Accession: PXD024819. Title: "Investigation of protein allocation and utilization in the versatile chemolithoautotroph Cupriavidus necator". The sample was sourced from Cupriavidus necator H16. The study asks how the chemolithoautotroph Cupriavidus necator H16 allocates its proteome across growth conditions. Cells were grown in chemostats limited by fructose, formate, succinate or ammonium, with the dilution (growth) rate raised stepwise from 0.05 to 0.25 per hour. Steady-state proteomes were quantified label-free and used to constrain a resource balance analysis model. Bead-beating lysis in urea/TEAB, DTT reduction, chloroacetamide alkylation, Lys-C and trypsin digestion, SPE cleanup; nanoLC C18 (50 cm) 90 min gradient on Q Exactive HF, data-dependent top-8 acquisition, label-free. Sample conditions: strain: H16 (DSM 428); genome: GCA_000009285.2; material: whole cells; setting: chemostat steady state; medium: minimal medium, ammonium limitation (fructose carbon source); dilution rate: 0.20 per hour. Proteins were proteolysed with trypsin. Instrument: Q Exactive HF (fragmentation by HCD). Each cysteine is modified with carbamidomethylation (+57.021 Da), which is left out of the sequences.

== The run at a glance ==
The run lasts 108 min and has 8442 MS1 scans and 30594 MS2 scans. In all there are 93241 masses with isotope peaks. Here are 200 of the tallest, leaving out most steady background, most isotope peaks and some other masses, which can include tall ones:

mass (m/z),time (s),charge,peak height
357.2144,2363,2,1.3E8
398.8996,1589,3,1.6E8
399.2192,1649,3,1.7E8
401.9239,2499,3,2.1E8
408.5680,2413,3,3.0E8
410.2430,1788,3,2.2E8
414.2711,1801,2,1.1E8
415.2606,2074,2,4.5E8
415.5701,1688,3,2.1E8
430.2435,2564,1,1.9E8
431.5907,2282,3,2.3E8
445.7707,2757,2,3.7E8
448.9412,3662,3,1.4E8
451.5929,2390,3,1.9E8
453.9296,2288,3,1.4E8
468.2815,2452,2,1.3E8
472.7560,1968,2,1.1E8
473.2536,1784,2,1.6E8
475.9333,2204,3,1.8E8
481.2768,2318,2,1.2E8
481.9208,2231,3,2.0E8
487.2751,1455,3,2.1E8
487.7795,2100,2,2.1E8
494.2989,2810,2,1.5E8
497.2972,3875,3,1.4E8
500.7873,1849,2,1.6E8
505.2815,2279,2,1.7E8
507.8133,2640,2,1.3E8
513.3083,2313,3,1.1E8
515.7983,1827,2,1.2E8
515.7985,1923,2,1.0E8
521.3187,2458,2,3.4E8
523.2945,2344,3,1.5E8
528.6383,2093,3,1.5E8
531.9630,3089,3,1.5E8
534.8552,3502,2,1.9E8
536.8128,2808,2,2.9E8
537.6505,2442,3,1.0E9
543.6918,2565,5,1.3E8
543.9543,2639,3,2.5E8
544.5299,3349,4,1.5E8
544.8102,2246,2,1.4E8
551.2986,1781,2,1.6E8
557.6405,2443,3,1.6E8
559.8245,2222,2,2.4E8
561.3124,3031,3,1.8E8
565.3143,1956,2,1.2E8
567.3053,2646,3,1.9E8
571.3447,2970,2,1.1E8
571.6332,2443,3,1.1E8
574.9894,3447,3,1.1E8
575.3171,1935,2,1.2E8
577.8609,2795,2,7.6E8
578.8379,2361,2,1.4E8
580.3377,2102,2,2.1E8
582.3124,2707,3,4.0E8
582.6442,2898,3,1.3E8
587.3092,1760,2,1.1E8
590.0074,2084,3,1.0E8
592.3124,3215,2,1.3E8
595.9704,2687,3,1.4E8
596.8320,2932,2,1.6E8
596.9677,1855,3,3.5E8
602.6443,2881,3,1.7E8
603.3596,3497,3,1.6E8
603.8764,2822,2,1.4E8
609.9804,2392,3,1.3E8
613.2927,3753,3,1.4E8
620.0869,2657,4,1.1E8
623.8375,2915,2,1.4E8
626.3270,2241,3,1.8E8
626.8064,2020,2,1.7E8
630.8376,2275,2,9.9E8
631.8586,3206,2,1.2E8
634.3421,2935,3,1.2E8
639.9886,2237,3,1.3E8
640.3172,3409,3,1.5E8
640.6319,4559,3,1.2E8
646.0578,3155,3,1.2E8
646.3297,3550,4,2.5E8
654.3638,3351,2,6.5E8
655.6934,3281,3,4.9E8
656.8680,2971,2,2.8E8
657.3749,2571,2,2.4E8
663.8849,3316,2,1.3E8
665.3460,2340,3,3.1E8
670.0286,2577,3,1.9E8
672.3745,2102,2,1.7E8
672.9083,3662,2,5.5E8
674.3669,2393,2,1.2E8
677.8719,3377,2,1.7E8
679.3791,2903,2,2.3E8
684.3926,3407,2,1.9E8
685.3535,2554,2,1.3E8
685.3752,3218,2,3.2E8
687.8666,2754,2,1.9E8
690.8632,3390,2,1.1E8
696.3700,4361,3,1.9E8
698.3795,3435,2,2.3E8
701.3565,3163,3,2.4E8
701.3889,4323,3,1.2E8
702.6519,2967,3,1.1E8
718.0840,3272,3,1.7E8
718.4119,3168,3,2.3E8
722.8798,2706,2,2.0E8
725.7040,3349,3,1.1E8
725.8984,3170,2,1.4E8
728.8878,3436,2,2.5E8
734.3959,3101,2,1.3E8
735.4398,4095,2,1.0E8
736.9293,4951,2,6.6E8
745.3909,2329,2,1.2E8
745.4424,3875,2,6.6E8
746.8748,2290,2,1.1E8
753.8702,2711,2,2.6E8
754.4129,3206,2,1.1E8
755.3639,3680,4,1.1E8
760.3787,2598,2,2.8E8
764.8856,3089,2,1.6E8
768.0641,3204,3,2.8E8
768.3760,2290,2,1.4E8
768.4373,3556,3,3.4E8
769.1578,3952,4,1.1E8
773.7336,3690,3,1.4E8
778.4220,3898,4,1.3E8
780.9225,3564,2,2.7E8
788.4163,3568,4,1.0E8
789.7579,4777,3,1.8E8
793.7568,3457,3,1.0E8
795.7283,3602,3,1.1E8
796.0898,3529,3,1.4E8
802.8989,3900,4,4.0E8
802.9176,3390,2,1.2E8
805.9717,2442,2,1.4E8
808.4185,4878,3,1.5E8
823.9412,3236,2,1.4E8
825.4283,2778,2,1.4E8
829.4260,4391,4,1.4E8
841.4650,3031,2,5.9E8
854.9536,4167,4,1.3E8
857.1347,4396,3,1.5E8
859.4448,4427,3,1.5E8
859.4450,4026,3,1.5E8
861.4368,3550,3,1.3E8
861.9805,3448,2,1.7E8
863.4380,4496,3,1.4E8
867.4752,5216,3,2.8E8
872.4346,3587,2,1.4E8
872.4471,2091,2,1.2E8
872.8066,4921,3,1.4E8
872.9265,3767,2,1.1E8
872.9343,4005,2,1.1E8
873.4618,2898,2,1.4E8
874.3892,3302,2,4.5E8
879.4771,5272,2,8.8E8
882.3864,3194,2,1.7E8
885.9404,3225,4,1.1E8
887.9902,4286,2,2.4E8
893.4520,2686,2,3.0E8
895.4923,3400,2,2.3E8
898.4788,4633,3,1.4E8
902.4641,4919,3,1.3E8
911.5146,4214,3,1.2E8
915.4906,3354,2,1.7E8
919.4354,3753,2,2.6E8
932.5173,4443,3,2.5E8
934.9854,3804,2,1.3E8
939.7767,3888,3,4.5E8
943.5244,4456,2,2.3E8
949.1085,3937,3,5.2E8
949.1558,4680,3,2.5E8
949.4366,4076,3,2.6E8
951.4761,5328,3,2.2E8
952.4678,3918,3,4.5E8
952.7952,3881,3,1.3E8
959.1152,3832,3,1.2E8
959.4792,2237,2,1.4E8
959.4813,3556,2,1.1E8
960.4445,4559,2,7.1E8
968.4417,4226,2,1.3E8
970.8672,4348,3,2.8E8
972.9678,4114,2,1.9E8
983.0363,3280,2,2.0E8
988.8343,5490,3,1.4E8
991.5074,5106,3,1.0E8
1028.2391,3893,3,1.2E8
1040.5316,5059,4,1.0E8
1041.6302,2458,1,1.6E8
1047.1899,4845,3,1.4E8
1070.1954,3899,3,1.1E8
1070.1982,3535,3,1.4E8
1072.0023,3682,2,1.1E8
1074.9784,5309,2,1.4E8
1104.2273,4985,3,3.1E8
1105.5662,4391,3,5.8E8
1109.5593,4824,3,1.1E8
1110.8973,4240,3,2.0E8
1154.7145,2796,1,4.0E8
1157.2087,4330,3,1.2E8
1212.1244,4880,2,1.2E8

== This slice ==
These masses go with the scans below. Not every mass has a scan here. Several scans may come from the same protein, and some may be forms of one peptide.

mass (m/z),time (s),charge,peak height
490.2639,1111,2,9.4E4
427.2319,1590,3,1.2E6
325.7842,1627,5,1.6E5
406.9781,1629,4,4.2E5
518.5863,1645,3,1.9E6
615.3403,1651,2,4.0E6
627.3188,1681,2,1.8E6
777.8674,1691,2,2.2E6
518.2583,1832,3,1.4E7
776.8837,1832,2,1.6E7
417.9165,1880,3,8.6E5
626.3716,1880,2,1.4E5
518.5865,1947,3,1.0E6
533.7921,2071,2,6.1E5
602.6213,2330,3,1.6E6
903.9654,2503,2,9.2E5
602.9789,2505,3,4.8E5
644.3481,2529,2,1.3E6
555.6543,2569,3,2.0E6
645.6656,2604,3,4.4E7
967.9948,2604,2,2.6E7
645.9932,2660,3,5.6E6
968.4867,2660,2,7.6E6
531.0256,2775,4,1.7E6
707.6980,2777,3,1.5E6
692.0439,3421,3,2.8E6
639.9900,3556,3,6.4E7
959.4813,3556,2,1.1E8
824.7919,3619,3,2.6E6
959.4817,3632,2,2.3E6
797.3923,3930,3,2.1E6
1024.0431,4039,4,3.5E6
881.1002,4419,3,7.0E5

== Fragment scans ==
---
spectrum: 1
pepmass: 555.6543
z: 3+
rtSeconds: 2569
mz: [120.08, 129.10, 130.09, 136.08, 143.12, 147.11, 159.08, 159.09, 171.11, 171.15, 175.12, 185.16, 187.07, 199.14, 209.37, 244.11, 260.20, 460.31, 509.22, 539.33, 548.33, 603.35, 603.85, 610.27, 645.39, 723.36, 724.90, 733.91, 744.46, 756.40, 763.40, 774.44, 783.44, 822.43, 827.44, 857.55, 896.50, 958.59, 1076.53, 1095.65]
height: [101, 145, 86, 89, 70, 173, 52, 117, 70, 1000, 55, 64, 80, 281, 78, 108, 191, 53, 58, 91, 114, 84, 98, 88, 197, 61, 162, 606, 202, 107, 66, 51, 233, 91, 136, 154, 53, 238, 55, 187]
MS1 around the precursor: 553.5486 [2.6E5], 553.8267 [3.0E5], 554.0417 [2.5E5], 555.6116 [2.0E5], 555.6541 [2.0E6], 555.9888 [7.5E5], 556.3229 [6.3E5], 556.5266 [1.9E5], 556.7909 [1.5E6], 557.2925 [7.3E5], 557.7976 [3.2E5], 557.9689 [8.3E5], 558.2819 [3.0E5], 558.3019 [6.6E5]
Best match: VVGWQHTIVGQSILK [0.99]
From: Aerobic-type carbon monoxide dehydrogenase homolog, large subunit (coxL2, Q0KDS2)
Annotated peaks: 129.10 = y1-H2O, 130.09 = y1-NH3, 147.11 = y1, 159.09 = immonium W, 171.15 = a2, 199.14 = b2, 244.11 = int. GW, 260.20 = y2, 460.31 = y4, 509.22 = int. GWQH, 539.33 = y10-H2O 2+, 548.33 = y10 2+, 603.35 = y11-H2O 2+, 603.85 = y11-NH3 2+, 645.39 = y6, 724.90 = y13-H2O 2+, 733.91 = y13 2+, 744.46 = y7, 774.44 = y14-H2O 2+, 783.44 = y14 2+, 857.55 = y8, 958.59 = y9, 1095.65 = y10

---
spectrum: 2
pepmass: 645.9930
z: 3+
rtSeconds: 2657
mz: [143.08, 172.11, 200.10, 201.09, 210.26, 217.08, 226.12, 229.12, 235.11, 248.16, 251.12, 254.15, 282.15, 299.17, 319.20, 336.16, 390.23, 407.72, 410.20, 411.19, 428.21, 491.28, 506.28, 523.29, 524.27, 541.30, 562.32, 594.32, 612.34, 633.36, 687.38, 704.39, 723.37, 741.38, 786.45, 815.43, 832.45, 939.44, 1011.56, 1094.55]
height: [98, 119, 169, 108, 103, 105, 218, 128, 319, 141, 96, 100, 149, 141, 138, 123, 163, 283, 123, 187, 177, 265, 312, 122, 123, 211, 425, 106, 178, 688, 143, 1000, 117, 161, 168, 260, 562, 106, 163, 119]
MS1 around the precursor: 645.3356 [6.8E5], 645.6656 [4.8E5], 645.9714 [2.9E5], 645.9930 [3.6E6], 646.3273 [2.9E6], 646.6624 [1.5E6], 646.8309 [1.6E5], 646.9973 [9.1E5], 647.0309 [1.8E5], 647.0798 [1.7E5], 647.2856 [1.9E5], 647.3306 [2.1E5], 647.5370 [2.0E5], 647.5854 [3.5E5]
Best match: QAVEIAETN[Deamidated]FQAAATAATK [0.95]
From: Phasin (phaP1, Q0KBV4)
Annotated peaks: 143.08 = int. AA, 172.11 = a2, 200.10 = b2, 201.09 = int. AE, 217.08 = int. TN[Deamidated], 229.12 = int. VE, 248.16 = y2, 282.15 = b3-NH3, 299.17 = b3, 319.20 = y3, 390.23 = y4, 407.72 = y9-H2O 2+, 410.20 = b4-H2O, 411.19 = b4-NH3, 428.21 = b4, 491.28 = y5, 523.29 = b5-H2O, 524.27 = b5-NH3, 541.30 = b5, 562.32 = y6, 594.32 = b6-H2O, 612.34 = b6, 633.36 = y7, 704.39 = y8, 723.37 = b7-H2O, 741.38 = b7, 815.43 = y9-NH3, 832.45 = y9, 939.44 = b9-H2O, 1094.55 = y11

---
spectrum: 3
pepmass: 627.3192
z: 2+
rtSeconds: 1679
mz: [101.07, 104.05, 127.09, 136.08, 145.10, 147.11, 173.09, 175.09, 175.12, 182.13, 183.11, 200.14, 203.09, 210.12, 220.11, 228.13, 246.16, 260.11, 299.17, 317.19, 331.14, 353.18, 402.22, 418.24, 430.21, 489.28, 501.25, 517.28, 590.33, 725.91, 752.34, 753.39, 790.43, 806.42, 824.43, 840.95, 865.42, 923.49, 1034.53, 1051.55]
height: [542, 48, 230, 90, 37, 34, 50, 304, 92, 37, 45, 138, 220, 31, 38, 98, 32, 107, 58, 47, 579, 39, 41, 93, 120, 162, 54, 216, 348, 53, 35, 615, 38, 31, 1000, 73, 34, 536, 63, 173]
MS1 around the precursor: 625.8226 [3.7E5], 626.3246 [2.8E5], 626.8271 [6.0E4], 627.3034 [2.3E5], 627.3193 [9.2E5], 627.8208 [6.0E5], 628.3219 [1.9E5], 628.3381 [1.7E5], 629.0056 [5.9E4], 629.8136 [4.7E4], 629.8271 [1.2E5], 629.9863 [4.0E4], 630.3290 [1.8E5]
Best match: AMQVAYTATAAR [0.99]
From: Zn-dependent protease with chaperone function (htpX1, Q0K9K3)
Annotated peaks: 101.07 = immonium Q, 104.05 = immonium M, 136.08 = immonium Y, 145.10 = int. TA-CO, 173.09 = int. TA, 175.09 = a2, 175.12 = y1, 200.14 = int. QV-CO, 203.09 = b2, 228.13 = int. QV, 246.16 = y2, 260.11 = int. MQ, 299.17 = int. QVA, 317.19 = y3, 331.14 = b3, 402.22 = a4, 418.24 = y4, 430.21 = b4, 489.28 = y5, 501.25 = b5, 517.28 = y10-H2O 2+, 590.33 = y6, 753.39 = y7, 806.42 = y8-H2O, 824.43 = y8, 923.49 = y9, 1034.53 = y10-NH3, 1051.55 = y10

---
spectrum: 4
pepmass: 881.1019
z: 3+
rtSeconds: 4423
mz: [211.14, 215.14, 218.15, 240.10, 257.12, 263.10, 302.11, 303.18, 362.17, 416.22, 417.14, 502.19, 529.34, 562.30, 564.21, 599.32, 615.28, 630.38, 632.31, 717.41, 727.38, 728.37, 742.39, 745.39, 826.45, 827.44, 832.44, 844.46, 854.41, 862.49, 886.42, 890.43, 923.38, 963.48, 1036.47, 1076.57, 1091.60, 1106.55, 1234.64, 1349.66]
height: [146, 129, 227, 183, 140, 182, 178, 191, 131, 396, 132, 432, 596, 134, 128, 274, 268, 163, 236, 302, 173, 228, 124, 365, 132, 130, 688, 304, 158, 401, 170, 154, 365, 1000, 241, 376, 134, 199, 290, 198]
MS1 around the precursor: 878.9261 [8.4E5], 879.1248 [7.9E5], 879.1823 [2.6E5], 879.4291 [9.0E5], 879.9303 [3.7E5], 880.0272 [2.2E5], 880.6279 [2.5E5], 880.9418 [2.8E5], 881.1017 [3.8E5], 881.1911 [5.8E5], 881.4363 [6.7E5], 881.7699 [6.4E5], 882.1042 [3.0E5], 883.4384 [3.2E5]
Best match: QQFDLIVFDWDGTLMDSTPTIAK [0.99]
From: HAD family hydrolase (H16_A2577, Q0K8L1)
Annotated peaks: 215.14 = int. TL, 218.15 = y2, 240.10 = b2-NH3, 257.12 = b2, 263.10 = int. FD, 302.11 = int. DW, 362.17 = int. VFD, 417.14 = int. DWD, 502.19 = b4-NH3, 529.34 = y5, 564.21 = int. FDWD, 615.28 = b5-NH3, 630.38 = y6, 632.31 = b5, 717.41 = y7, 727.38 = b6-H2O, 728.37 = b6-NH3, 745.39 = b6, 826.45 = b7-H2O, 832.44 = y8, 844.46 = b7, 963.48 = y9, 1076.57 = y10, 1106.55 = b9, 1234.64 = y12, 1349.66 = y13

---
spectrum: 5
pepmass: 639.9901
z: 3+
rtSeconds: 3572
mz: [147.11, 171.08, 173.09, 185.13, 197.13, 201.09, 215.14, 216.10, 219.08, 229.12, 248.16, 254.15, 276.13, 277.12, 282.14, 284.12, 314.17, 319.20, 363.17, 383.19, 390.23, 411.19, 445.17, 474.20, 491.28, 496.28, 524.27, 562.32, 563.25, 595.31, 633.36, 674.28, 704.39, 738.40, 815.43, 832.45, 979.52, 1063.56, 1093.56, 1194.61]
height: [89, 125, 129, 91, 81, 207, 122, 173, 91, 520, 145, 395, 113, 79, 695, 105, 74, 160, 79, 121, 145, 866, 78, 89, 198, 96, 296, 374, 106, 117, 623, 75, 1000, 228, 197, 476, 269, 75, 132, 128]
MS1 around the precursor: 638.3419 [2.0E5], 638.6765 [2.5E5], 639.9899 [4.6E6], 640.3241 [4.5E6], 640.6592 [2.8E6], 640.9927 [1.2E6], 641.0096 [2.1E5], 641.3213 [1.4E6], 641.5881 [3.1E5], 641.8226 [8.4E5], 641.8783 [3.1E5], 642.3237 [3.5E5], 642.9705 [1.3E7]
Relative to scan 2, this peptide measures about 18.01 Da lighter. The peaks in common include scan 2's y2, y3, y4, y5, y6, y7, y8 and y9.
Best match: [Gln->pyro-Glu]-QAVEIAETNFQAAATAATK [0.99]
From: Phasin (phaP1, Q0KBV4)
Annotated peaks: 147.11 = y1, 173.09 = int. AT, 185.13 = int. IA, 201.09 = int. AE, 216.10 = int. TN, 229.12 = int. VE, 248.16 = y2, 254.15 = a3, 276.13 = int. FQ, 282.14 = b3, 314.17 = int. EIA, 319.20 = y3, 363.17 = int. TNF, 383.19 = a4, 390.23 = y4, 411.19 = b4, 491.28 = y5, 496.28 = a5, 524.27 = b5, 562.32 = y6, 595.31 = b6, 633.36 = y7, 704.39 = y8, 815.43 = y9-NH3, 832.45 = y9, 979.52 = y10, 1093.56 = y11, 1194.61 = y12

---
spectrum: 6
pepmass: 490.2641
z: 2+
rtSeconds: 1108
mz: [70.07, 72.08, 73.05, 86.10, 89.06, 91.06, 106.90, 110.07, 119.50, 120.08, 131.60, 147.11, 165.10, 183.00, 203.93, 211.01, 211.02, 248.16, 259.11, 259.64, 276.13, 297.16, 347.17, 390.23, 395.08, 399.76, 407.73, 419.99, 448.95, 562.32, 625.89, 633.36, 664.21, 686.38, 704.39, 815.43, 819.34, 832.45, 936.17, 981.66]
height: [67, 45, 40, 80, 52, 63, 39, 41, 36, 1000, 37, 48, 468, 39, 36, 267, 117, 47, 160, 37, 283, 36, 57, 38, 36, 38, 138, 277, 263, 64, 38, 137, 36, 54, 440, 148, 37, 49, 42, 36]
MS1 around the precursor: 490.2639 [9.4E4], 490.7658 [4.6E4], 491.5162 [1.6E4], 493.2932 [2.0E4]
Relative to scan 5, this peptide measures about 938.43 Da lighter. The peaks in common include that scan's y1, y2, y4, y6, y7, y8 and y9.
Best match: FQAAATAATK [0.99]
From: Phasin (phaP1, Q0KBV4)
Annotated peaks: 120.08 = immonium F, 147.11 = y1, 248.16 = y2, 259.11 = b2-NH3, 276.13 = b2, 347.17 = b3, 390.23 = y4, 407.73 = y9-H2O 2+, 562.32 = y6, 633.36 = y7, 686.38 = y8-H2O, 704.39 = y8, 815.43 = y9-NH3, 832.45 = y9

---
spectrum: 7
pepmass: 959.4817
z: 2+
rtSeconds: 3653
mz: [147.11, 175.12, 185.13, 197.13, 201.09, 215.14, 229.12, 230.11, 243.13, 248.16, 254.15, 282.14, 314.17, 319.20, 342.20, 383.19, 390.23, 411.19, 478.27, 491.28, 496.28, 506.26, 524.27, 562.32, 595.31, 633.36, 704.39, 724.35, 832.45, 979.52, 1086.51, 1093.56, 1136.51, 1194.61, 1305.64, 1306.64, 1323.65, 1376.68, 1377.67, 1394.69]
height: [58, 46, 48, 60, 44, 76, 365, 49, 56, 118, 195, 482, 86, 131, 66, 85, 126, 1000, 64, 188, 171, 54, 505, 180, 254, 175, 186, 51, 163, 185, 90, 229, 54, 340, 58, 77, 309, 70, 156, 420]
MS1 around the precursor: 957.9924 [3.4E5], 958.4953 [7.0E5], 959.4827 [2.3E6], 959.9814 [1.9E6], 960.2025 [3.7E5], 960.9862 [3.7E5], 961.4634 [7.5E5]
Same neutral mass as scan 5, in a different charge state. The peaks in common include scan 5's y5, y6, y7, y8, y9, y10, y11 and y12.
Best match: [Gln->pyro-Glu]-QAVEIAETNFQAAATAATK [0.99]
From: Phasin (phaP1, Q0KBV4)
Annotated peaks: 147.11 = y1, 185.13 = int. IA, 201.09 = int. AE, 215.14 = int. EI-CO, 229.12 = int. VE, 243.13 = int. EI, 248.16 = y2, 254.15 = a3, 282.14 = b3, 314.17 = int. EIA, 319.20 = y3, 342.20 = int. VEI, 383.19 = a4, 390.23 = y4, 411.19 = b4, 491.28 = y5, 496.28 = a5, 506.26 = b5-H2O, 524.27 = b5, 562.32 = y6, 595.31 = b6, 633.36 = y7, 704.39 = y8, 724.35 = b7, 832.45 = y9, 979.52 = y10, 1086.51 = b10, 1093.56 = y11, 1194.61 = y12, 1305.64 = y13-H2O, 1306.64 = y13-NH3, 1323.65 = y13, 1376.68 = y14-H2O, 1377.67 = y14-NH3, 1394.69 = y14

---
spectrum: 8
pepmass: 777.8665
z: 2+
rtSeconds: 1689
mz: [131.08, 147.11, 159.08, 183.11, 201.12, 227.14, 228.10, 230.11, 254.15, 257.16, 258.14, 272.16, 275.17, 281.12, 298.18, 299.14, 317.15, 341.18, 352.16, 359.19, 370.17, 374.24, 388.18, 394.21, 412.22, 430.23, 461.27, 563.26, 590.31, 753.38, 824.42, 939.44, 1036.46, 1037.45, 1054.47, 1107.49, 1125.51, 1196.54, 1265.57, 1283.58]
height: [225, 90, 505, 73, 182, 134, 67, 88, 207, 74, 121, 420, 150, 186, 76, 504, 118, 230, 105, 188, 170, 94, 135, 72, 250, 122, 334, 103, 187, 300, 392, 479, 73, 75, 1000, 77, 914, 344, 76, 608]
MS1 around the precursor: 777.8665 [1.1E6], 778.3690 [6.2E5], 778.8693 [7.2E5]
Best match: SAISAAN[Deamidated]N[Deamidated]AYESVQK [0.99]
From: Phasin (phaP1, Q0KBV4)
Annotated peaks: 131.08 = a2, 147.11 = y1, 159.08 = b2, 183.11 = int. IS-H2O, 201.12 = int. IS, 230.11 = int. SAA, 254.15 = b3-H2O, 257.16 = y2-H2O, 258.14 = y2-NH3, 272.16 = b3, 275.17 = y2, 341.18 = b4-H2O, 359.19 = b4, 374.24 = y3, 412.22 = b5-H2O, 430.23 = b5, 461.27 = y4, 563.26 = y10 2+, 590.31 = y5, 753.38 = y6, 824.42 = y7, 939.44 = y8, 1036.46 = y9-H2O, 1037.45 = y9-NH3, 1054.47 = y9, 1107.49 = y10-H2O, 1125.51 = y10, 1196.54 = y11, 1265.57 = y12-H2O, 1283.58 = y12

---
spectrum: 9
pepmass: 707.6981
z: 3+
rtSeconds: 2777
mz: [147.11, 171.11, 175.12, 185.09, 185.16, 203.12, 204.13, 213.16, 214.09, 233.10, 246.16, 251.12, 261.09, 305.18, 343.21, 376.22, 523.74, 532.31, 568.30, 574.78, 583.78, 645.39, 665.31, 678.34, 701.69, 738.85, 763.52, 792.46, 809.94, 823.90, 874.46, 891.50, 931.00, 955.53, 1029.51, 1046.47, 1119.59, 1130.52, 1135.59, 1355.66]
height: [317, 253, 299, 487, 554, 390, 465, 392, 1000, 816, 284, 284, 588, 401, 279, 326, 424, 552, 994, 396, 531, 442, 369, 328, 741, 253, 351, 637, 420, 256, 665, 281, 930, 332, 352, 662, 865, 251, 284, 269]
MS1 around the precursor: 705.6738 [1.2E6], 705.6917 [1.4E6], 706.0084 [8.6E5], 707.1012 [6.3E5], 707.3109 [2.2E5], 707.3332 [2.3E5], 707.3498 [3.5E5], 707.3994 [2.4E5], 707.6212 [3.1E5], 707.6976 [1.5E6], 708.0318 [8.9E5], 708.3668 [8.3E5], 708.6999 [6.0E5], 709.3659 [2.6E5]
Best match: EMLEALRGEHYFLGVATGK [0.99]
From: HAD family hydrolase (H16_A2577, Q0K8L1)
Annotated peaks: 147.11 = y1, 171.11 = int. LG, 204.13 = y2, 233.10 = a2, 261.09 = b2, 305.18 = y3, 376.22 = y4, 532.31 = y6, 574.78 = b10-H2O 2+, 583.78 = b10 2+, 645.39 = y7, 701.69 = precursor-H2O 3+, 738.85 = b12 2+, 792.46 = y8, 809.94 = y15 2+, 823.90 = b14 2+, 874.46 = y16 2+, 931.00 = y17 2+, 955.53 = y9, 1029.51 = b9

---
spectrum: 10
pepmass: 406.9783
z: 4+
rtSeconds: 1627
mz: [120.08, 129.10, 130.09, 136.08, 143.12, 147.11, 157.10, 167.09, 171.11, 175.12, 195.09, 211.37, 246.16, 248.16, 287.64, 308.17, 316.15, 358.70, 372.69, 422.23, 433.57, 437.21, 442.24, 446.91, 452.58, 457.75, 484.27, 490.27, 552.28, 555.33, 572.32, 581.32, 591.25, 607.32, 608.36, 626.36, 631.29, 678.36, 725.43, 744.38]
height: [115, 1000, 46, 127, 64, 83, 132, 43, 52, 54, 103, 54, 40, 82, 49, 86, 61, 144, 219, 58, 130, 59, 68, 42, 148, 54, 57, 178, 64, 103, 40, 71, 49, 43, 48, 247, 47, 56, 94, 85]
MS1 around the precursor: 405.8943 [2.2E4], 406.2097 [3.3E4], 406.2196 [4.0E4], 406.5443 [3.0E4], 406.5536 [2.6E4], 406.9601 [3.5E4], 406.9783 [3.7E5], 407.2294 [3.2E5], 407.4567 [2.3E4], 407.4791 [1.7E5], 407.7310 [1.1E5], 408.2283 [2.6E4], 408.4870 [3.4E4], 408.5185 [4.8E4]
Best match: GVLGHELGHVALGHTK [0.99]
From: Zn-dependent protease with chaperone function (htpX1, Q0K9K3)
Annotated peaks: 129.10 = a2, 130.09 = y1-NH3, 143.12 = int. LG-CO, 147.11 = y1, 157.10 = b2, 167.09 = int. GH-CO, 171.11 = int. LG, 195.09 = int. GH, 248.16 = y2, 308.17 = int. LGH, 433.57 = y12 3+, 437.21 = int. LGHE, 442.24 = y4, 452.58 = y13 3+, 490.27 = y14 3+, 555.33 = y5, 572.32 = y11-H2O 2+, 581.32 = y11 2+, 608.36 = y6-H2O, 626.36 = y6, 678.36 = y13 2+, 725.43 = y7

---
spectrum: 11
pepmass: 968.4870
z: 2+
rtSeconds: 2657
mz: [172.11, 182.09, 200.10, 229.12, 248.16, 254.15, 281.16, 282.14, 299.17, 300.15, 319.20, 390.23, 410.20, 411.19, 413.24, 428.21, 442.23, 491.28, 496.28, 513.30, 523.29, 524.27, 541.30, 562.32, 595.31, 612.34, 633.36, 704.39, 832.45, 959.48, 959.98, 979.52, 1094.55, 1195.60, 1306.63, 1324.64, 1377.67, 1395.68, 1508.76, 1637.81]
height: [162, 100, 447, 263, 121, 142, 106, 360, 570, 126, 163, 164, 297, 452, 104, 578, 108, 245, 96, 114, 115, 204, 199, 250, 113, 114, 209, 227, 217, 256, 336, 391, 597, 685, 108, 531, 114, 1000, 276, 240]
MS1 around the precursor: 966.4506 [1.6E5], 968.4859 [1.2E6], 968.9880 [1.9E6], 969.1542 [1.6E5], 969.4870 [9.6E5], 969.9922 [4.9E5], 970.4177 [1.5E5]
The same neutral mass as scan 2, at another charge and at about the same time. The peaks in common include scan 2's y3, y4, y5, y6, y7, y8, y9 and y11.
Best match: QAVEIAETN[Deamidated]FQAAATAATK [0.99]
From: Phasin (phaP1, Q0KBV4)
Annotated peaks: 172.11 = a2, 182.09 = b2-H2O, 200.10 = b2, 229.12 = int. VE, 248.16 = y2, 281.16 = b3-H2O, 282.14 = b3-NH3, 299.17 = b3, 300.15 = int. AVE, 319.20 = y3, 390.23 = y4, 410.20 = b4-H2O, 411.19 = b4-NH3, 413.24 = int. AVEI, 428.21 = b4, 491.28 = y5, 513.30 = a5, 523.29 = b5-H2O, 524.27 = b5-NH3, 541.30 = b5, 562.32 = y6, 595.31 = b6-NH3, 612.34 = b6, 633.36 = y7, 704.39 = y8, 832.45 = y9, 959.48 = precursor-H2O 2+, 959.98 = precursor-H2O 2+ iso1, 979.52 = y10, 1094.55 = y11, 1195.60 = y12, 1306.63 = y13-H2O, 1324.64 = y13, 1377.67 = y14-H2O, 1395.68 = y14, 1508.76 = y15, 1637.81 = y16

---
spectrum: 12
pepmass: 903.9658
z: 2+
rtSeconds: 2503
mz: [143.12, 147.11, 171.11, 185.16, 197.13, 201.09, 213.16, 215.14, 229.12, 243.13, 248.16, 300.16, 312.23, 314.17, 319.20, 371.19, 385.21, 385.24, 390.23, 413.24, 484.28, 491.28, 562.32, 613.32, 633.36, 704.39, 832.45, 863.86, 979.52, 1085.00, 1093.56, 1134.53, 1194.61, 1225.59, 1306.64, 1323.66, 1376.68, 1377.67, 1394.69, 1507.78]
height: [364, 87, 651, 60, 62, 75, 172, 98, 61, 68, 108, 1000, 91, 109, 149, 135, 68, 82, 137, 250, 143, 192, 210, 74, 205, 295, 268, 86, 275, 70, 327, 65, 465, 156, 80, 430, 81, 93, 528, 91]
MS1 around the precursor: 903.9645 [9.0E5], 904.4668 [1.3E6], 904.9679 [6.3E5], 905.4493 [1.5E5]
Against scan 6, the neutral mass is about 827.40 Da heavier. Shared peaks include scan 6's y1, y2, y4, y6, y7, y8 and y9.
Best match: AVEIAETNFQAAATAATK [0.99]
From: Phasin (phaP1, Q0KBV4)
Annotated peaks: 143.12 = a2, 147.11 = y1, 171.11 = b2, 201.09 = int. AE, 215.14 = int. EI-CO, 229.12 = int. VE, 243.13 = int. EI, 248.16 = y2, 300.16 = b3, 314.17 = int. EIA, 319.20 = y3, 385.24 = a4, 390.23 = y4, 413.24 = b4, 484.28 = b5, 491.28 = y5, 562.32 = y6, 613.32 = b6, 633.36 = y7, 704.39 = y8, 832.45 = y9, 979.52 = y10, 1093.56 = y11, 1194.61 = y12, 1323.66 = y13, 1376.68 = y14-H2O, 1377.67 = y14-NH3, 1394.69 = y14, 1507.78 = y15

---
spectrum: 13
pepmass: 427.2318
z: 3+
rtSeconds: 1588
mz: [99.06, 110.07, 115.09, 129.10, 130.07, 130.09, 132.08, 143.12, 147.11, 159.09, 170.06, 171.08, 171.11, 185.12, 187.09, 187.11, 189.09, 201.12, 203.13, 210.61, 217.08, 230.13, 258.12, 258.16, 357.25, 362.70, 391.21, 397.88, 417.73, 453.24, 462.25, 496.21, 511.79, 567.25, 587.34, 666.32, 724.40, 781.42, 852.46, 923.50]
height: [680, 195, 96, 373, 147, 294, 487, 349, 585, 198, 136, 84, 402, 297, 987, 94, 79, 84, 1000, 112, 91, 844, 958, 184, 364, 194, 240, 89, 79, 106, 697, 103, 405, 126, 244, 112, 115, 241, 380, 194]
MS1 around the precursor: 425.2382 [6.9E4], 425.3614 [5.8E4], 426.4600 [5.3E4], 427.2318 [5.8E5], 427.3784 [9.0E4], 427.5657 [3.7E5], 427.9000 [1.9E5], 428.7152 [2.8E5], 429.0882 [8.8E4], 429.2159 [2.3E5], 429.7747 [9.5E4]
Best match: AWVAAGHTEPLK [0.99]
From: Aerobic-type carbon monoxide dehydrogenase homolog, large subunit (coxL2, Q0KDS2)
Annotated peaks: 110.07 = immonium H, 129.10 = y1-H2O, 130.09 = y1-NH3, 143.12 = int. VA-CO, 147.11 = y1, 159.09 = immonium W, 171.11 = int. VA, 230.13 = a2, 258.12 = b2, 357.25 = y3, 362.70 = y6 2+, 391.21 = y7 2+, 417.73 = y8-H2O 2+, 453.24 = y9-H2O 2+, 462.25 = y9 2+, 511.79 = y10 2+, 587.34 = y5, 724.40 = y6, 781.42 = y7, 852.46 = y8, 923.50 = y9

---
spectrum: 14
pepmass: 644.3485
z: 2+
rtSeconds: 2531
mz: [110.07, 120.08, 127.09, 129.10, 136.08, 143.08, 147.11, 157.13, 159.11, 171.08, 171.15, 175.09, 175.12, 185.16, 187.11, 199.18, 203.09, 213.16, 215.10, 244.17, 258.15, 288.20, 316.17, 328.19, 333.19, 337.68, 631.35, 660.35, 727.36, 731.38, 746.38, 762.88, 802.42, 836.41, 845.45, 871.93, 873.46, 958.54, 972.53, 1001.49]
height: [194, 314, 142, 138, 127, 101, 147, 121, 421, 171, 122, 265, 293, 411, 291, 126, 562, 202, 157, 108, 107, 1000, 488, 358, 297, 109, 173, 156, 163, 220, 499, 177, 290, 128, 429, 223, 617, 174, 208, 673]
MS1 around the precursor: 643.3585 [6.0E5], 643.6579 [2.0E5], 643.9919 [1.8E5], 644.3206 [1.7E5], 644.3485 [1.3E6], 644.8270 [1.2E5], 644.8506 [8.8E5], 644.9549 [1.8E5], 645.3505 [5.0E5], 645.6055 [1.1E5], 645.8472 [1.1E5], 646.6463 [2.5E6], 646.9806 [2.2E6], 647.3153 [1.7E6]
Best match: AMLVAAAAQQWK [0.99]
From: Aerobic-type carbon monoxide dehydrogenase homolog, large subunit (coxL2, Q0KDS2)
Annotated peaks: 129.10 = y1-H2O, 147.11 = y1, 175.09 = a2, 203.09 = b2, 316.17 = b3, 333.19 = y2, 660.35 = y5, 731.38 = y6, 802.42 = y7, 873.46 = y8, 972.53 = y9

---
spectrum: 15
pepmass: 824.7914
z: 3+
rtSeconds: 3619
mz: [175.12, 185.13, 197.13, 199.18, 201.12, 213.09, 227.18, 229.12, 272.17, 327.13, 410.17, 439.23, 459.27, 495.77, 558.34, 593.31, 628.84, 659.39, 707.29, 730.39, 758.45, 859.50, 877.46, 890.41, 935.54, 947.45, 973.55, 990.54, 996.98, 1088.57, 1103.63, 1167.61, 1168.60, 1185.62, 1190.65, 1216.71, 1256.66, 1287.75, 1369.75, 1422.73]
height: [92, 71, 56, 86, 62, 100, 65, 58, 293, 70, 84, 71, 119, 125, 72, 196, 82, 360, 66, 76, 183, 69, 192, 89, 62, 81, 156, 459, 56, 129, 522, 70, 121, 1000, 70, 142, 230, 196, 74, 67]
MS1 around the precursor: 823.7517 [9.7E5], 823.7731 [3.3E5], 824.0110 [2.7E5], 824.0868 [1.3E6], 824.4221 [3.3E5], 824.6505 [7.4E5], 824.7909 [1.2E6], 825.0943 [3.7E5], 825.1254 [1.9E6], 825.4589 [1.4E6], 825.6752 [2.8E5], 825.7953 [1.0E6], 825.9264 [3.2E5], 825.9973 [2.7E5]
Best match: APPPAPQAFLIIAPDNTVTVAVNR [0.55]; alternatively APPAPPQAFLIIAPDNTVTVAVNR [0.45]
More than one sequence is compatible with the scan.
From: Aerobic-type carbon monoxide dehydrogenase homolog, large subunit (coxL2, Q0KDS2), if the peptide is right
Annotated peaks under the best match: 175.12 = y1, 185.13 = int. IA, 199.18 = int. LI-CO, 201.12 = int. TV, 213.09 = int. PD, 227.18 = int. LI, 327.13 = int. PDN, 459.27 = y4, 558.34 = y5, 593.31 = y11 2+, 628.84 = y12 2+, 659.39 = y6, 730.39 = b8, 758.45 = y7, 859.50 = y8, 877.46 = b9, 973.55 = y9, 990.54 = b10, 1088.57 = y10, 1103.63 = b11, 1167.61 = y11-H2O, 1168.60 = y11-NH3, 1185.62 = y11, 1216.71 = b12, 1256.66 = y12, 1287.75 = b13, 1369.75 = y13

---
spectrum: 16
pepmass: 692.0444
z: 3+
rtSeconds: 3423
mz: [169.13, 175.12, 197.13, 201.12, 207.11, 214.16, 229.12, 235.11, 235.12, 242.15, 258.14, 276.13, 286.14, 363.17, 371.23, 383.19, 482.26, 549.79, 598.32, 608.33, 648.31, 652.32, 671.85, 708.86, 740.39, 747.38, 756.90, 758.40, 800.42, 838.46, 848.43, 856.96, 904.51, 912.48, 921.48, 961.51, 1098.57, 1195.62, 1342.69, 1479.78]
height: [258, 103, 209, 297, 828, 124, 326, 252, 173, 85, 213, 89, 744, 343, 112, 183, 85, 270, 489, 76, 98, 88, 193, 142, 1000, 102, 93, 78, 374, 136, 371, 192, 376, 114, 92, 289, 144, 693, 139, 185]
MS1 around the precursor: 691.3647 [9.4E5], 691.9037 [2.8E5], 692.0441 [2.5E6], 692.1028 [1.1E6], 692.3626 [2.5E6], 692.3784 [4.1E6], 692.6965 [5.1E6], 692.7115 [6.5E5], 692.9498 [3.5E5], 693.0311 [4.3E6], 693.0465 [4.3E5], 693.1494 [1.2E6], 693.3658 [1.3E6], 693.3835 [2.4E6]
Best match: DLGLPVPDDSAASHVIGLGLK [0.60]
From: HAD family hydrolase (H16_A2577, Q0K8L1), if the peptide is right
Annotated peaks: 201.12 = a2, 229.12 = b2, 258.14 = a3, 286.14 = b3, 740.39 = y15 2+, 838.46 = y17 2+, 1479.78 = y15
Further peaks fit a co-eluting peptide: SFQISAVFPHLTVMENVR/3 at m/z 692.36, with 175.12 = y1, 235.11 = b2, 363.17 = b3, 648.31 = y5, 747.38 = y6, 848.43 = y7, 961.51 = y8, 1098.57 = y9, 1195.62 = y10, 1342.69 = y11

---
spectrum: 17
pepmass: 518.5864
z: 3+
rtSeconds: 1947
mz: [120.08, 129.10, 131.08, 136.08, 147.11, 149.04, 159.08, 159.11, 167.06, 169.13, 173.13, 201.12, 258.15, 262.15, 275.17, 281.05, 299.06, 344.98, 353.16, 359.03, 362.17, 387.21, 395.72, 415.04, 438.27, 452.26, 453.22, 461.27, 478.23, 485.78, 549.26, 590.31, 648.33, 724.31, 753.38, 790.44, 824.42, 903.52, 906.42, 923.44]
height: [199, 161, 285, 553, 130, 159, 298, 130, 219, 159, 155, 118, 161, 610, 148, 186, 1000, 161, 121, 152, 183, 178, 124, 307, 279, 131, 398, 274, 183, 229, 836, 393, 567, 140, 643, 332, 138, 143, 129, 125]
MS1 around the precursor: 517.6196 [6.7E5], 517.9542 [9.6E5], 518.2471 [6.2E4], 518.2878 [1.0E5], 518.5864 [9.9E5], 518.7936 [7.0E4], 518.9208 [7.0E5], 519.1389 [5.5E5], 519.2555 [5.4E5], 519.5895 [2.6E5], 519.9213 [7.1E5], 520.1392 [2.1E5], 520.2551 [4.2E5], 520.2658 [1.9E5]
Compared with scan 8, the neutral mass is about 0.98 Da lighter. Shared peaks include that scan's b2, y1, y2, y4, y5, y6 and y7.
Best match: SAISAAN[Deamidated]NAYESVQK [0.50]; alternatively SAISAANN[Deamidated]AYESVQK [0.45]
The fragments leave the site open.
From: Phasin (phaP1, Q0KBV4)
Annotated peaks under the best match: 129.10 = y1-H2O, 131.08 = a2, 136.08 = immonium Y, 147.11 = y1, 159.08 = b2, 258.15 = y2-NH3, 275.17 = y2, 461.27 = y4, 590.31 = y5, 753.38 = y6, 824.42 = y7

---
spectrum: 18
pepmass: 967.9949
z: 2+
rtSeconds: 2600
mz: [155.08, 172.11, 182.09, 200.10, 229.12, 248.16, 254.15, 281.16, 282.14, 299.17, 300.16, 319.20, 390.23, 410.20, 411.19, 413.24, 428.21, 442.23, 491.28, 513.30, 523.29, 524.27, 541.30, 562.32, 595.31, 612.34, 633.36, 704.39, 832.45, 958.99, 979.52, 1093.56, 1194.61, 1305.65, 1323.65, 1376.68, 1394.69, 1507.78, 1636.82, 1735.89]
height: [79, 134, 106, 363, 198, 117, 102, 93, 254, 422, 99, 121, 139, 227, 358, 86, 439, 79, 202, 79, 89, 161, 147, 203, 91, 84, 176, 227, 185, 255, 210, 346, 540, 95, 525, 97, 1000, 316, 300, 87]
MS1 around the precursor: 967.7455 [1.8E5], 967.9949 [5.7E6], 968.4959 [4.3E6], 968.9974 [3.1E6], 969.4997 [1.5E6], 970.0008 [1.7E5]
Compared with scan 2, the neutral mass is about 0.98 Da lighter. Shared peaks include that scan's y2, y3, y4, y5, y6, y7, y8 and y9. Moved by the same mass: scan 2's y11 to 1093.56.
Best match: QAVEIAETNFQAAATAATK [0.99]
From: Phasin (phaP1, Q0KBV4)
Annotated peaks: 172.11 = a2, 182.09 = b2-H2O, 200.10 = b2, 229.12 = int. VE, 248.16 = y2, 281.16 = b3-H2O, 282.14 = b3-NH3, 299.17 = b3, 300.16 = int. AVE, 319.20 = y3, 390.23 = y4, 410.20 = b4-H2O, 411.19 = b4-NH3, 413.24 = int. AVEI, 428.21 = b4, 491.28 = y5, 513.30 = a5, 523.29 = b5-H2O, 524.27 = b5-NH3, 541.30 = b5, 562.32 = y6, 595.31 = b6-NH3, 612.34 = b6, 633.36 = y7, 704.39 = y8, 832.45 = y9, 958.99 = precursor-H2O 2+, 979.52 = y10, 1093.56 = y11, 1194.61 = y12, 1305.65 = y13-H2O, 1323.65 = y13, 1376.68 = y14-H2O, 1394.69 = y14, 1507.78 = y15, 1636.82 = y16, 1735.89 = y17

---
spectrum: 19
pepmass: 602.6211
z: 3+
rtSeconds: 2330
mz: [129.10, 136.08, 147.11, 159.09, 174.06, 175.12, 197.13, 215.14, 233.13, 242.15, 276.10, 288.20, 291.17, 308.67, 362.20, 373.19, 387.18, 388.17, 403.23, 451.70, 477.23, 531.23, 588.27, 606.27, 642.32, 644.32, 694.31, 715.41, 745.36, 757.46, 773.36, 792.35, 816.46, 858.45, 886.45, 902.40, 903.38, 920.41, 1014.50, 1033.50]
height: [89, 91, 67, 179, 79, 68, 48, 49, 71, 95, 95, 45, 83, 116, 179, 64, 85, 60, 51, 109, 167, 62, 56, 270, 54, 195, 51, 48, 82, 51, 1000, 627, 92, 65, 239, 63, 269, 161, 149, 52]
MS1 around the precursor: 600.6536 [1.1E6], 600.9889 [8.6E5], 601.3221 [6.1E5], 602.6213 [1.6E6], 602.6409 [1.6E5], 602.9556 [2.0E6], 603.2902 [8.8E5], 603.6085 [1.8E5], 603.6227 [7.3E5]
Best match: MGRDALEIQWEDAGSK [0.99]
From: Aerobic-type carbon monoxide dehydrogenase homolog, large subunit (coxL2, Q0KDS2)
Annotated peaks: 129.10 = y1-H2O, 147.11 = y1, 159.09 = immonium W, 242.15 = int. IQ, 291.17 = y3, 362.20 = y4, 387.18 = b7 2+, 388.17 = y7-NH3 2+, 451.70 = y8-H2O 2+, 477.23 = y5, 531.23 = b5, 588.27 = y6-H2O, 606.27 = y6, 644.32 = b6, 745.36 = a7, 773.36 = b7, 792.35 = y7, 858.45 = a8, 886.45 = b8, 902.40 = y8-H2O, 903.38 = y8-NH3, 920.41 = y8, 1014.50 = b9, 1033.50 = y9

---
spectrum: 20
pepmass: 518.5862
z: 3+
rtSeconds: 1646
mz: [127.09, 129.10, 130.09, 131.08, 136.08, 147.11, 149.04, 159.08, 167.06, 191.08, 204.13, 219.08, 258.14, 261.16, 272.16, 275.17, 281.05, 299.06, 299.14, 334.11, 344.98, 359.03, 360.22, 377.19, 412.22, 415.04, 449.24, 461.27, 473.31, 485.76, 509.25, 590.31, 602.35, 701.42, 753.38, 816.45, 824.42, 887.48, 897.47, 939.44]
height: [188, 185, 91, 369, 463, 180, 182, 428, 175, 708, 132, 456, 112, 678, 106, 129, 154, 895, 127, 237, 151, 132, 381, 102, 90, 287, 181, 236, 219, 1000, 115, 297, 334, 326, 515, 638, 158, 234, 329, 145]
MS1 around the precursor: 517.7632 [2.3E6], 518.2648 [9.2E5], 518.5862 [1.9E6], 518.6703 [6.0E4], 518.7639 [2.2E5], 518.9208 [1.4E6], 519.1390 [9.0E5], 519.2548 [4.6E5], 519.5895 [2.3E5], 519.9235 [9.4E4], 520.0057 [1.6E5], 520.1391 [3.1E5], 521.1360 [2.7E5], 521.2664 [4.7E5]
Relative to scan 8, this peptide measures about 0.98 Da lighter. Recurring here: that scan's b3, y1, y2, y4, y5, y6, y7 and y8.
Best match: SAISAANN[Deamidated]AYESVQK [0.90]; alternatively SAISAAN[Deamidated]NAYESVQK [0.05]
The fragments leave the site open.
From: Phasin (phaP1, Q0KBV4)
Annotated peaks under the best match: 129.10 = y1-H2O, 130.09 = y1-NH3, 131.08 = a2, 136.08 = immonium Y, 147.11 = y1, 159.08 = b2, 258.14 = y2-NH3, 272.16 = b3, 275.17 = y2, 377.19 = y6 2+, 412.22 = b5-H2O, 461.27 = y4, 590.31 = y5, 753.38 = y6, 824.42 = y7, 939.44 = y8

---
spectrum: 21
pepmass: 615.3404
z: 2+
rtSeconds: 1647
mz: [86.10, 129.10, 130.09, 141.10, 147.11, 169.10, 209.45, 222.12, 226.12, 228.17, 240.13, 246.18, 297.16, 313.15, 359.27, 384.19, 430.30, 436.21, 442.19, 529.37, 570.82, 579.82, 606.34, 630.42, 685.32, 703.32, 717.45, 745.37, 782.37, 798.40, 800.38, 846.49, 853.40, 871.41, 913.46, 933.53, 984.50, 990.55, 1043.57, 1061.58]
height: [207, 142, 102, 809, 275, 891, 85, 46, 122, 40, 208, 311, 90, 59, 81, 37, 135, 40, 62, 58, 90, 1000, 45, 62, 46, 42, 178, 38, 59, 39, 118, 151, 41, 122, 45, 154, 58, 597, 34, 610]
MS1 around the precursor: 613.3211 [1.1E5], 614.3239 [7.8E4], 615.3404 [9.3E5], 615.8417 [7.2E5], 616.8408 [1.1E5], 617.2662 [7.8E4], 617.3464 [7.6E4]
Best match: APAGSESTVAIVK [0.99]
From: Phasin (phaP1, Q0KBV4)
Annotated peaks: 86.10 = immonium L/I, 129.10 = y1-H2O, 130.09 = y1-NH3, 141.10 = a2, 147.11 = y1, 169.10 = b2, 222.12 = b3-H2O, 226.12 = int. PAG, 228.17 = y2-H2O, 240.13 = b3, 246.18 = y2, 297.16 = b4, 313.15 = int. PAGS, 359.27 = y3, 384.19 = b5, 430.30 = y4, 442.19 = int. PAGSE, 529.37 = y5, 570.82 = y12-H2O 2+, 579.82 = y12 2+, 606.34 = precursor-H2O 2+, 630.42 = y6, 717.45 = y7, 782.37 = b9-H2O, 800.38 = b9, 846.49 = y8, 853.40 = b10-H2O, 871.41 = b10, 933.53 = y9, 984.50 = b11, 990.55 = y10, 1043.57 = y11-H2O, 1061.58 = y11

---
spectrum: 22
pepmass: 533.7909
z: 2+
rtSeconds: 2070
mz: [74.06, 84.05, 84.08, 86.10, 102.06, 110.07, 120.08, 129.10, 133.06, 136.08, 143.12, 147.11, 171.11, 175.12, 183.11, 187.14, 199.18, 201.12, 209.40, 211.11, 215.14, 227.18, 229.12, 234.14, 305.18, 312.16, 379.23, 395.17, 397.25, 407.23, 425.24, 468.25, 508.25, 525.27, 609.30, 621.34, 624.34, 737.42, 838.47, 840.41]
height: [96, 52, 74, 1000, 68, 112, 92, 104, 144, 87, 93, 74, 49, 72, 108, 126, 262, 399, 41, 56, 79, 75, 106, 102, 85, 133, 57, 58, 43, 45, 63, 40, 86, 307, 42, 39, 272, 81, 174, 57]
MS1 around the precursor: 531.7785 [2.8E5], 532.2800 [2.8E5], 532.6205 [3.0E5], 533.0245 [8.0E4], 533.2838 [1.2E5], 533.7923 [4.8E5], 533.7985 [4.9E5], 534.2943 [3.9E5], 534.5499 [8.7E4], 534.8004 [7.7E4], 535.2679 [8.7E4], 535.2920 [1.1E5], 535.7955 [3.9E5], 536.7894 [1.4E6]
Best match: EVTLVGYASK [0.99]
From: Uncharacterized protein (H16_B2180, Q0JZ62)
Annotated peaks: 74.06 = immonium T, 84.05 = immonium E-H2O, 84.08 = immonium K-NH3, 86.10 = immonium L/I, 102.06 = a1, 129.10 = y1-H2O, 136.08 = immonium Y, 147.11 = y1, 187.14 = int. TL-CO, 201.12 = a2, 211.11 = b2-H2O, 215.14 = int. TL, 229.12 = b2, 234.14 = y2, 305.18 = y3, 312.16 = b3-H2O, 425.24 = b4-H2O, 468.25 = y4, 525.27 = y5, 624.34 = y6, 737.42 = y7, 838.47 = y8

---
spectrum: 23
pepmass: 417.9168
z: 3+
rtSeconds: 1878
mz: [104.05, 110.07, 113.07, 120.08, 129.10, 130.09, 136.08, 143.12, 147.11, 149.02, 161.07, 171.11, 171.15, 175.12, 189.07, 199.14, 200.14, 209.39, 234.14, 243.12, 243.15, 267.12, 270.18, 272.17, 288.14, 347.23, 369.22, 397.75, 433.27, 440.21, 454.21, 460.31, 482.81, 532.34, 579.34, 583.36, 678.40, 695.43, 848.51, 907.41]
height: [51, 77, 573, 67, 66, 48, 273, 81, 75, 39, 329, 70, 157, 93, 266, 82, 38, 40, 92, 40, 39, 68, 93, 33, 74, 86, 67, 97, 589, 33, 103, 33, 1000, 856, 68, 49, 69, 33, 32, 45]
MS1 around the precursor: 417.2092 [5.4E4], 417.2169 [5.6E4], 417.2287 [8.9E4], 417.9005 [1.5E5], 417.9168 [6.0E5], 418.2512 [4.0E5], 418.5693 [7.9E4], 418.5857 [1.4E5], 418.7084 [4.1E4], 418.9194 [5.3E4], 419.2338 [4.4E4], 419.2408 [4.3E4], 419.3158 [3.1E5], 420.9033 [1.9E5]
Best match: GMVVAVVARPPR [0.99]
From: Aerobic-type carbon monoxide dehydrogenase homolog, large subunit (coxL2, Q0KDS2)
Annotated peaks: 104.05 = immonium M, 143.12 = int. VA-CO, 161.07 = a2, 171.11 = int. VA, 171.15 = int. VV-CO, 175.12 = y1, 189.07 = b2, 199.14 = int. VV, 270.18 = int. VVA, 272.17 = y2, 288.14 = b3, 369.22 = y3, 397.75 = y7 2+, 433.27 = y8 2+, 482.81 = y9 2+, 532.34 = y10 2+, 579.34 = y5-NH3, 678.40 = y6-NH3, 695.43 = y6, 848.51 = y8-NH3

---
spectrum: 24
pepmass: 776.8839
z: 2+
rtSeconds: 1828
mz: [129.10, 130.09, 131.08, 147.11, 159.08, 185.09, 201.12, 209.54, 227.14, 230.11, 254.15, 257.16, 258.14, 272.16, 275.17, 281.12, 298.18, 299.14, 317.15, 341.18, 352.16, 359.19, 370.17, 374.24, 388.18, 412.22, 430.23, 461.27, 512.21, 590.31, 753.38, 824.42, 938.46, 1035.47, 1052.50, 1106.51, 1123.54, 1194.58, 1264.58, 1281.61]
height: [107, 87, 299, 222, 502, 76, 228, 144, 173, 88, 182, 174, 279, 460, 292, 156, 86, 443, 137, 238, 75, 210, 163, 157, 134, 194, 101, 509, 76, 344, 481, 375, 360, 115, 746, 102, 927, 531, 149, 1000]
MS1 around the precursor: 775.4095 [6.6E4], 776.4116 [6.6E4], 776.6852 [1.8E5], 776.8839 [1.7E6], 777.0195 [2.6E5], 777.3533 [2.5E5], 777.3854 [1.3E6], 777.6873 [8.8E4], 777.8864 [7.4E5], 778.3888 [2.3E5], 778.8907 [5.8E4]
Against scan 20, this peptide measures about 0.98 Da lighter. Recurring here: that scan's b2, b3, y1, y2, y4, y5, y6 and y7. Shifted by that mass: scan 20's y8 to 938.46.
Best match: SAISAANNAYESVQK [0.99]
From: Phasin (phaP1, Q0KBV4)
Annotated peaks: 129.10 = y1-H2O, 130.09 = y1-NH3, 131.08 = a2, 147.11 = y1, 159.08 = b2, 201.12 = int. IS, 230.11 = int. SAA, 254.15 = b3-H2O, 257.16 = y2-H2O, 258.14 = y2-NH3, 272.16 = b3, 275.17 = y2, 341.18 = b4-H2O, 359.19 = b4, 374.24 = y3, 412.22 = b5-H2O, 430.23 = b5, 461.27 = y4, 590.31 = y5, 753.38 = y6, 824.42 = y7, 938.46 = y8, 1035.47 = y9-NH3, 1052.50 = y9, 1106.51 = y10-NH3, 1123.54 = y10, 1194.58 = y11, 1264.58 = y12-NH3, 1281.61 = y12

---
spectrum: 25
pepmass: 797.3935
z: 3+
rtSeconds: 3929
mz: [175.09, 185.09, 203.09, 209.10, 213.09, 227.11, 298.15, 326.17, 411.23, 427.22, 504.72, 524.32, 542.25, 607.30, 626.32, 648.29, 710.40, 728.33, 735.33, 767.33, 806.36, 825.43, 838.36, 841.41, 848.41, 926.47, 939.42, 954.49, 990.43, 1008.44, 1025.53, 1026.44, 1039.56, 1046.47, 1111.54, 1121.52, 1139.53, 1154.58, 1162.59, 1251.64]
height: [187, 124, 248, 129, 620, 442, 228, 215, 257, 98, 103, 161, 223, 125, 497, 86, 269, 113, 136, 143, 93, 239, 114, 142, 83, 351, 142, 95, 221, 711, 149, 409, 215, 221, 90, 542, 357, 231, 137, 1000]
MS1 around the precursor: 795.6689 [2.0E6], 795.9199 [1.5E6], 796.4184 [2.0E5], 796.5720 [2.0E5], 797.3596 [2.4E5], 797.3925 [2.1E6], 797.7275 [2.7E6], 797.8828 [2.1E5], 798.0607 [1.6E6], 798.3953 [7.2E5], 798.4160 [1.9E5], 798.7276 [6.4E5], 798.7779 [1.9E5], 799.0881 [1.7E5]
Best match: AMAPVHCATSIPDLTDWLLAHA [0.99]
From: HAD family hydrolase (H16_A2577, Q0K8L1)
Annotated peaks: 175.09 = a2, 185.09 = int. PD-CO, 203.09 = b2, 209.10 = y2-H2O, 213.09 = int. PD, 227.11 = y2, 298.15 = y3, 326.17 = int. IPD, 411.23 = y4, 427.22 = int. PDLT, 504.72 = b10-H2O 2+, 524.32 = y5, 542.25 = int. PDLTD, 607.30 = b6, 626.32 = y11 2+, 710.40 = y6, 728.33 = int. PDLTDW, 767.33 = b7, 825.43 = y7, 926.47 = y8, 939.42 = b9, 1008.44 = b10-H2O, 1026.44 = b10, 1039.56 = y9, 1111.54 = a11, 1121.52 = b11-H2O, 1139.53 = b11, 1154.58 = y10, 1251.64 = y11

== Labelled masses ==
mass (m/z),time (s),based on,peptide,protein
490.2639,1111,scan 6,FQAAATAATK,phaP1
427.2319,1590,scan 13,AWVAAGHTEPLK,coxL2
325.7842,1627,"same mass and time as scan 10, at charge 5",GVLGHELGHVALGHTK,htpX1
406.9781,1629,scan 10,GVLGHELGHVALGHTK,htpX1
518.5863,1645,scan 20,SAISAANN[Deamidated]AYESVQK (site uncertain),phaP1
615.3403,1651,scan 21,APAGSESTVAIVK,phaP1
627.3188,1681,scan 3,AMQVAYTATAAR,htpX1
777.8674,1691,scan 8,SAISAAN[Deamidated]N[Deamidated]AYESVQK,phaP1
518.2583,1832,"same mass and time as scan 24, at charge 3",SAISAANNAYESVQK,phaP1
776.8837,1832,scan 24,SAISAANNAYESVQK,phaP1
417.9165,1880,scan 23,GMVVAVVARPPR,coxL2
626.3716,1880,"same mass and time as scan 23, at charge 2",GMVVAVVARPPR,coxL2
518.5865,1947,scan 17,SAISAAN[Deamidated]NAYESVQK (site uncertain),phaP1
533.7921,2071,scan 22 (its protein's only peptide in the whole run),EVTLVGYASK,Uncharacterized protein (Q0JZ62) (rests on one peptide)
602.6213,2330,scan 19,MGRDALEIQWEDAGSK,coxL2
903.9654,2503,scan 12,AVEIAETNFQAAATAATK,phaP1
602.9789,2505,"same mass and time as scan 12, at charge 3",AVEIAETNFQAAATAATK,phaP1
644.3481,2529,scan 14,AMLVAAAAQQWK,coxL2
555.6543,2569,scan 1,VVGWQHTIVGQSILK,coxL2
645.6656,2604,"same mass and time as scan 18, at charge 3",QAVEIAETNFQAAATAATK,phaP1
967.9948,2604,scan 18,QAVEIAETNFQAAATAATK,phaP1
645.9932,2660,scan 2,QAVEIAETN[Deamidated]FQAAATAATK,phaP1
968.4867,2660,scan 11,QAVEIAETN[Deamidated]FQAAATAATK,phaP1
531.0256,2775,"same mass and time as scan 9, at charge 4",EMLEALRGEHYFLGVATGK,HAD family hydrolase (Q0K8L1)
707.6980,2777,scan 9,EMLEALRGEHYFLGVATGK,HAD family hydrolase (Q0K8L1)
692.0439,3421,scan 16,DLGLPVPDDSAASHVIGLGLK (uncertain),"HAD family hydrolase (Q0K8L1), if the peptide is right"
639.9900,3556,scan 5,[Gln->pyro-Glu]-QAVEIAETNFQAAATAATK,phaP1
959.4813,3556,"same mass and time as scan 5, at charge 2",[Gln->pyro-Glu]-QAVEIAETNFQAAATAATK,phaP1
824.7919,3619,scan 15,APPPAPQAFLIIAPDNTVTVAVNR (uncertain),"coxL2, if the peptide is right"
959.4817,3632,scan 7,[Gln->pyro-Glu]-QAVEIAETNFQAAATAATK,phaP1
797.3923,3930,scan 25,AMAPVHCATSIPDLTDWLLAHA,HAD family hydrolase (Q0K8L1)
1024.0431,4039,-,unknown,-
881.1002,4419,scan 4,QQFDLIVFDWDGTLMDSTPTIAK,HAD family hydrolase (Q0K8L1)

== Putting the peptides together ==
- Scans 1, 13, 14, 19 and 23: 5 peptides of Aerobic-type carbon monoxide dehydrogenase homolog, large subunit (coxL2, Q0KDS2). These scans cover residues 155-166, 242-253, 299-314, 444-455 and 487-501 of its 752 residues. Scan 15 may belong here too.
- Scans 2, 5, 6, 7, 8, 11, 12, 17, 18, 20, 21 and 24: 5 peptides of Phasin (phaP1, Q0KBV4). These scans cover residues 123-150 and 154-172 of its 192 residues.
- Scans 3 and 10: 2 peptides of Zn-dependent protease with chaperone function (htpX1, Q0K9K3). These scans cover residues 146-161 and 163-174 of its 270 residues.
- Scans 4, 9 and 25: 3 peptides of HAD family hydrolase (H16_A2577, Q0K8L1). These scans cover residues 4-26, 95-113 and 198-219 of its 219 residues. Scan 16 may belong here too.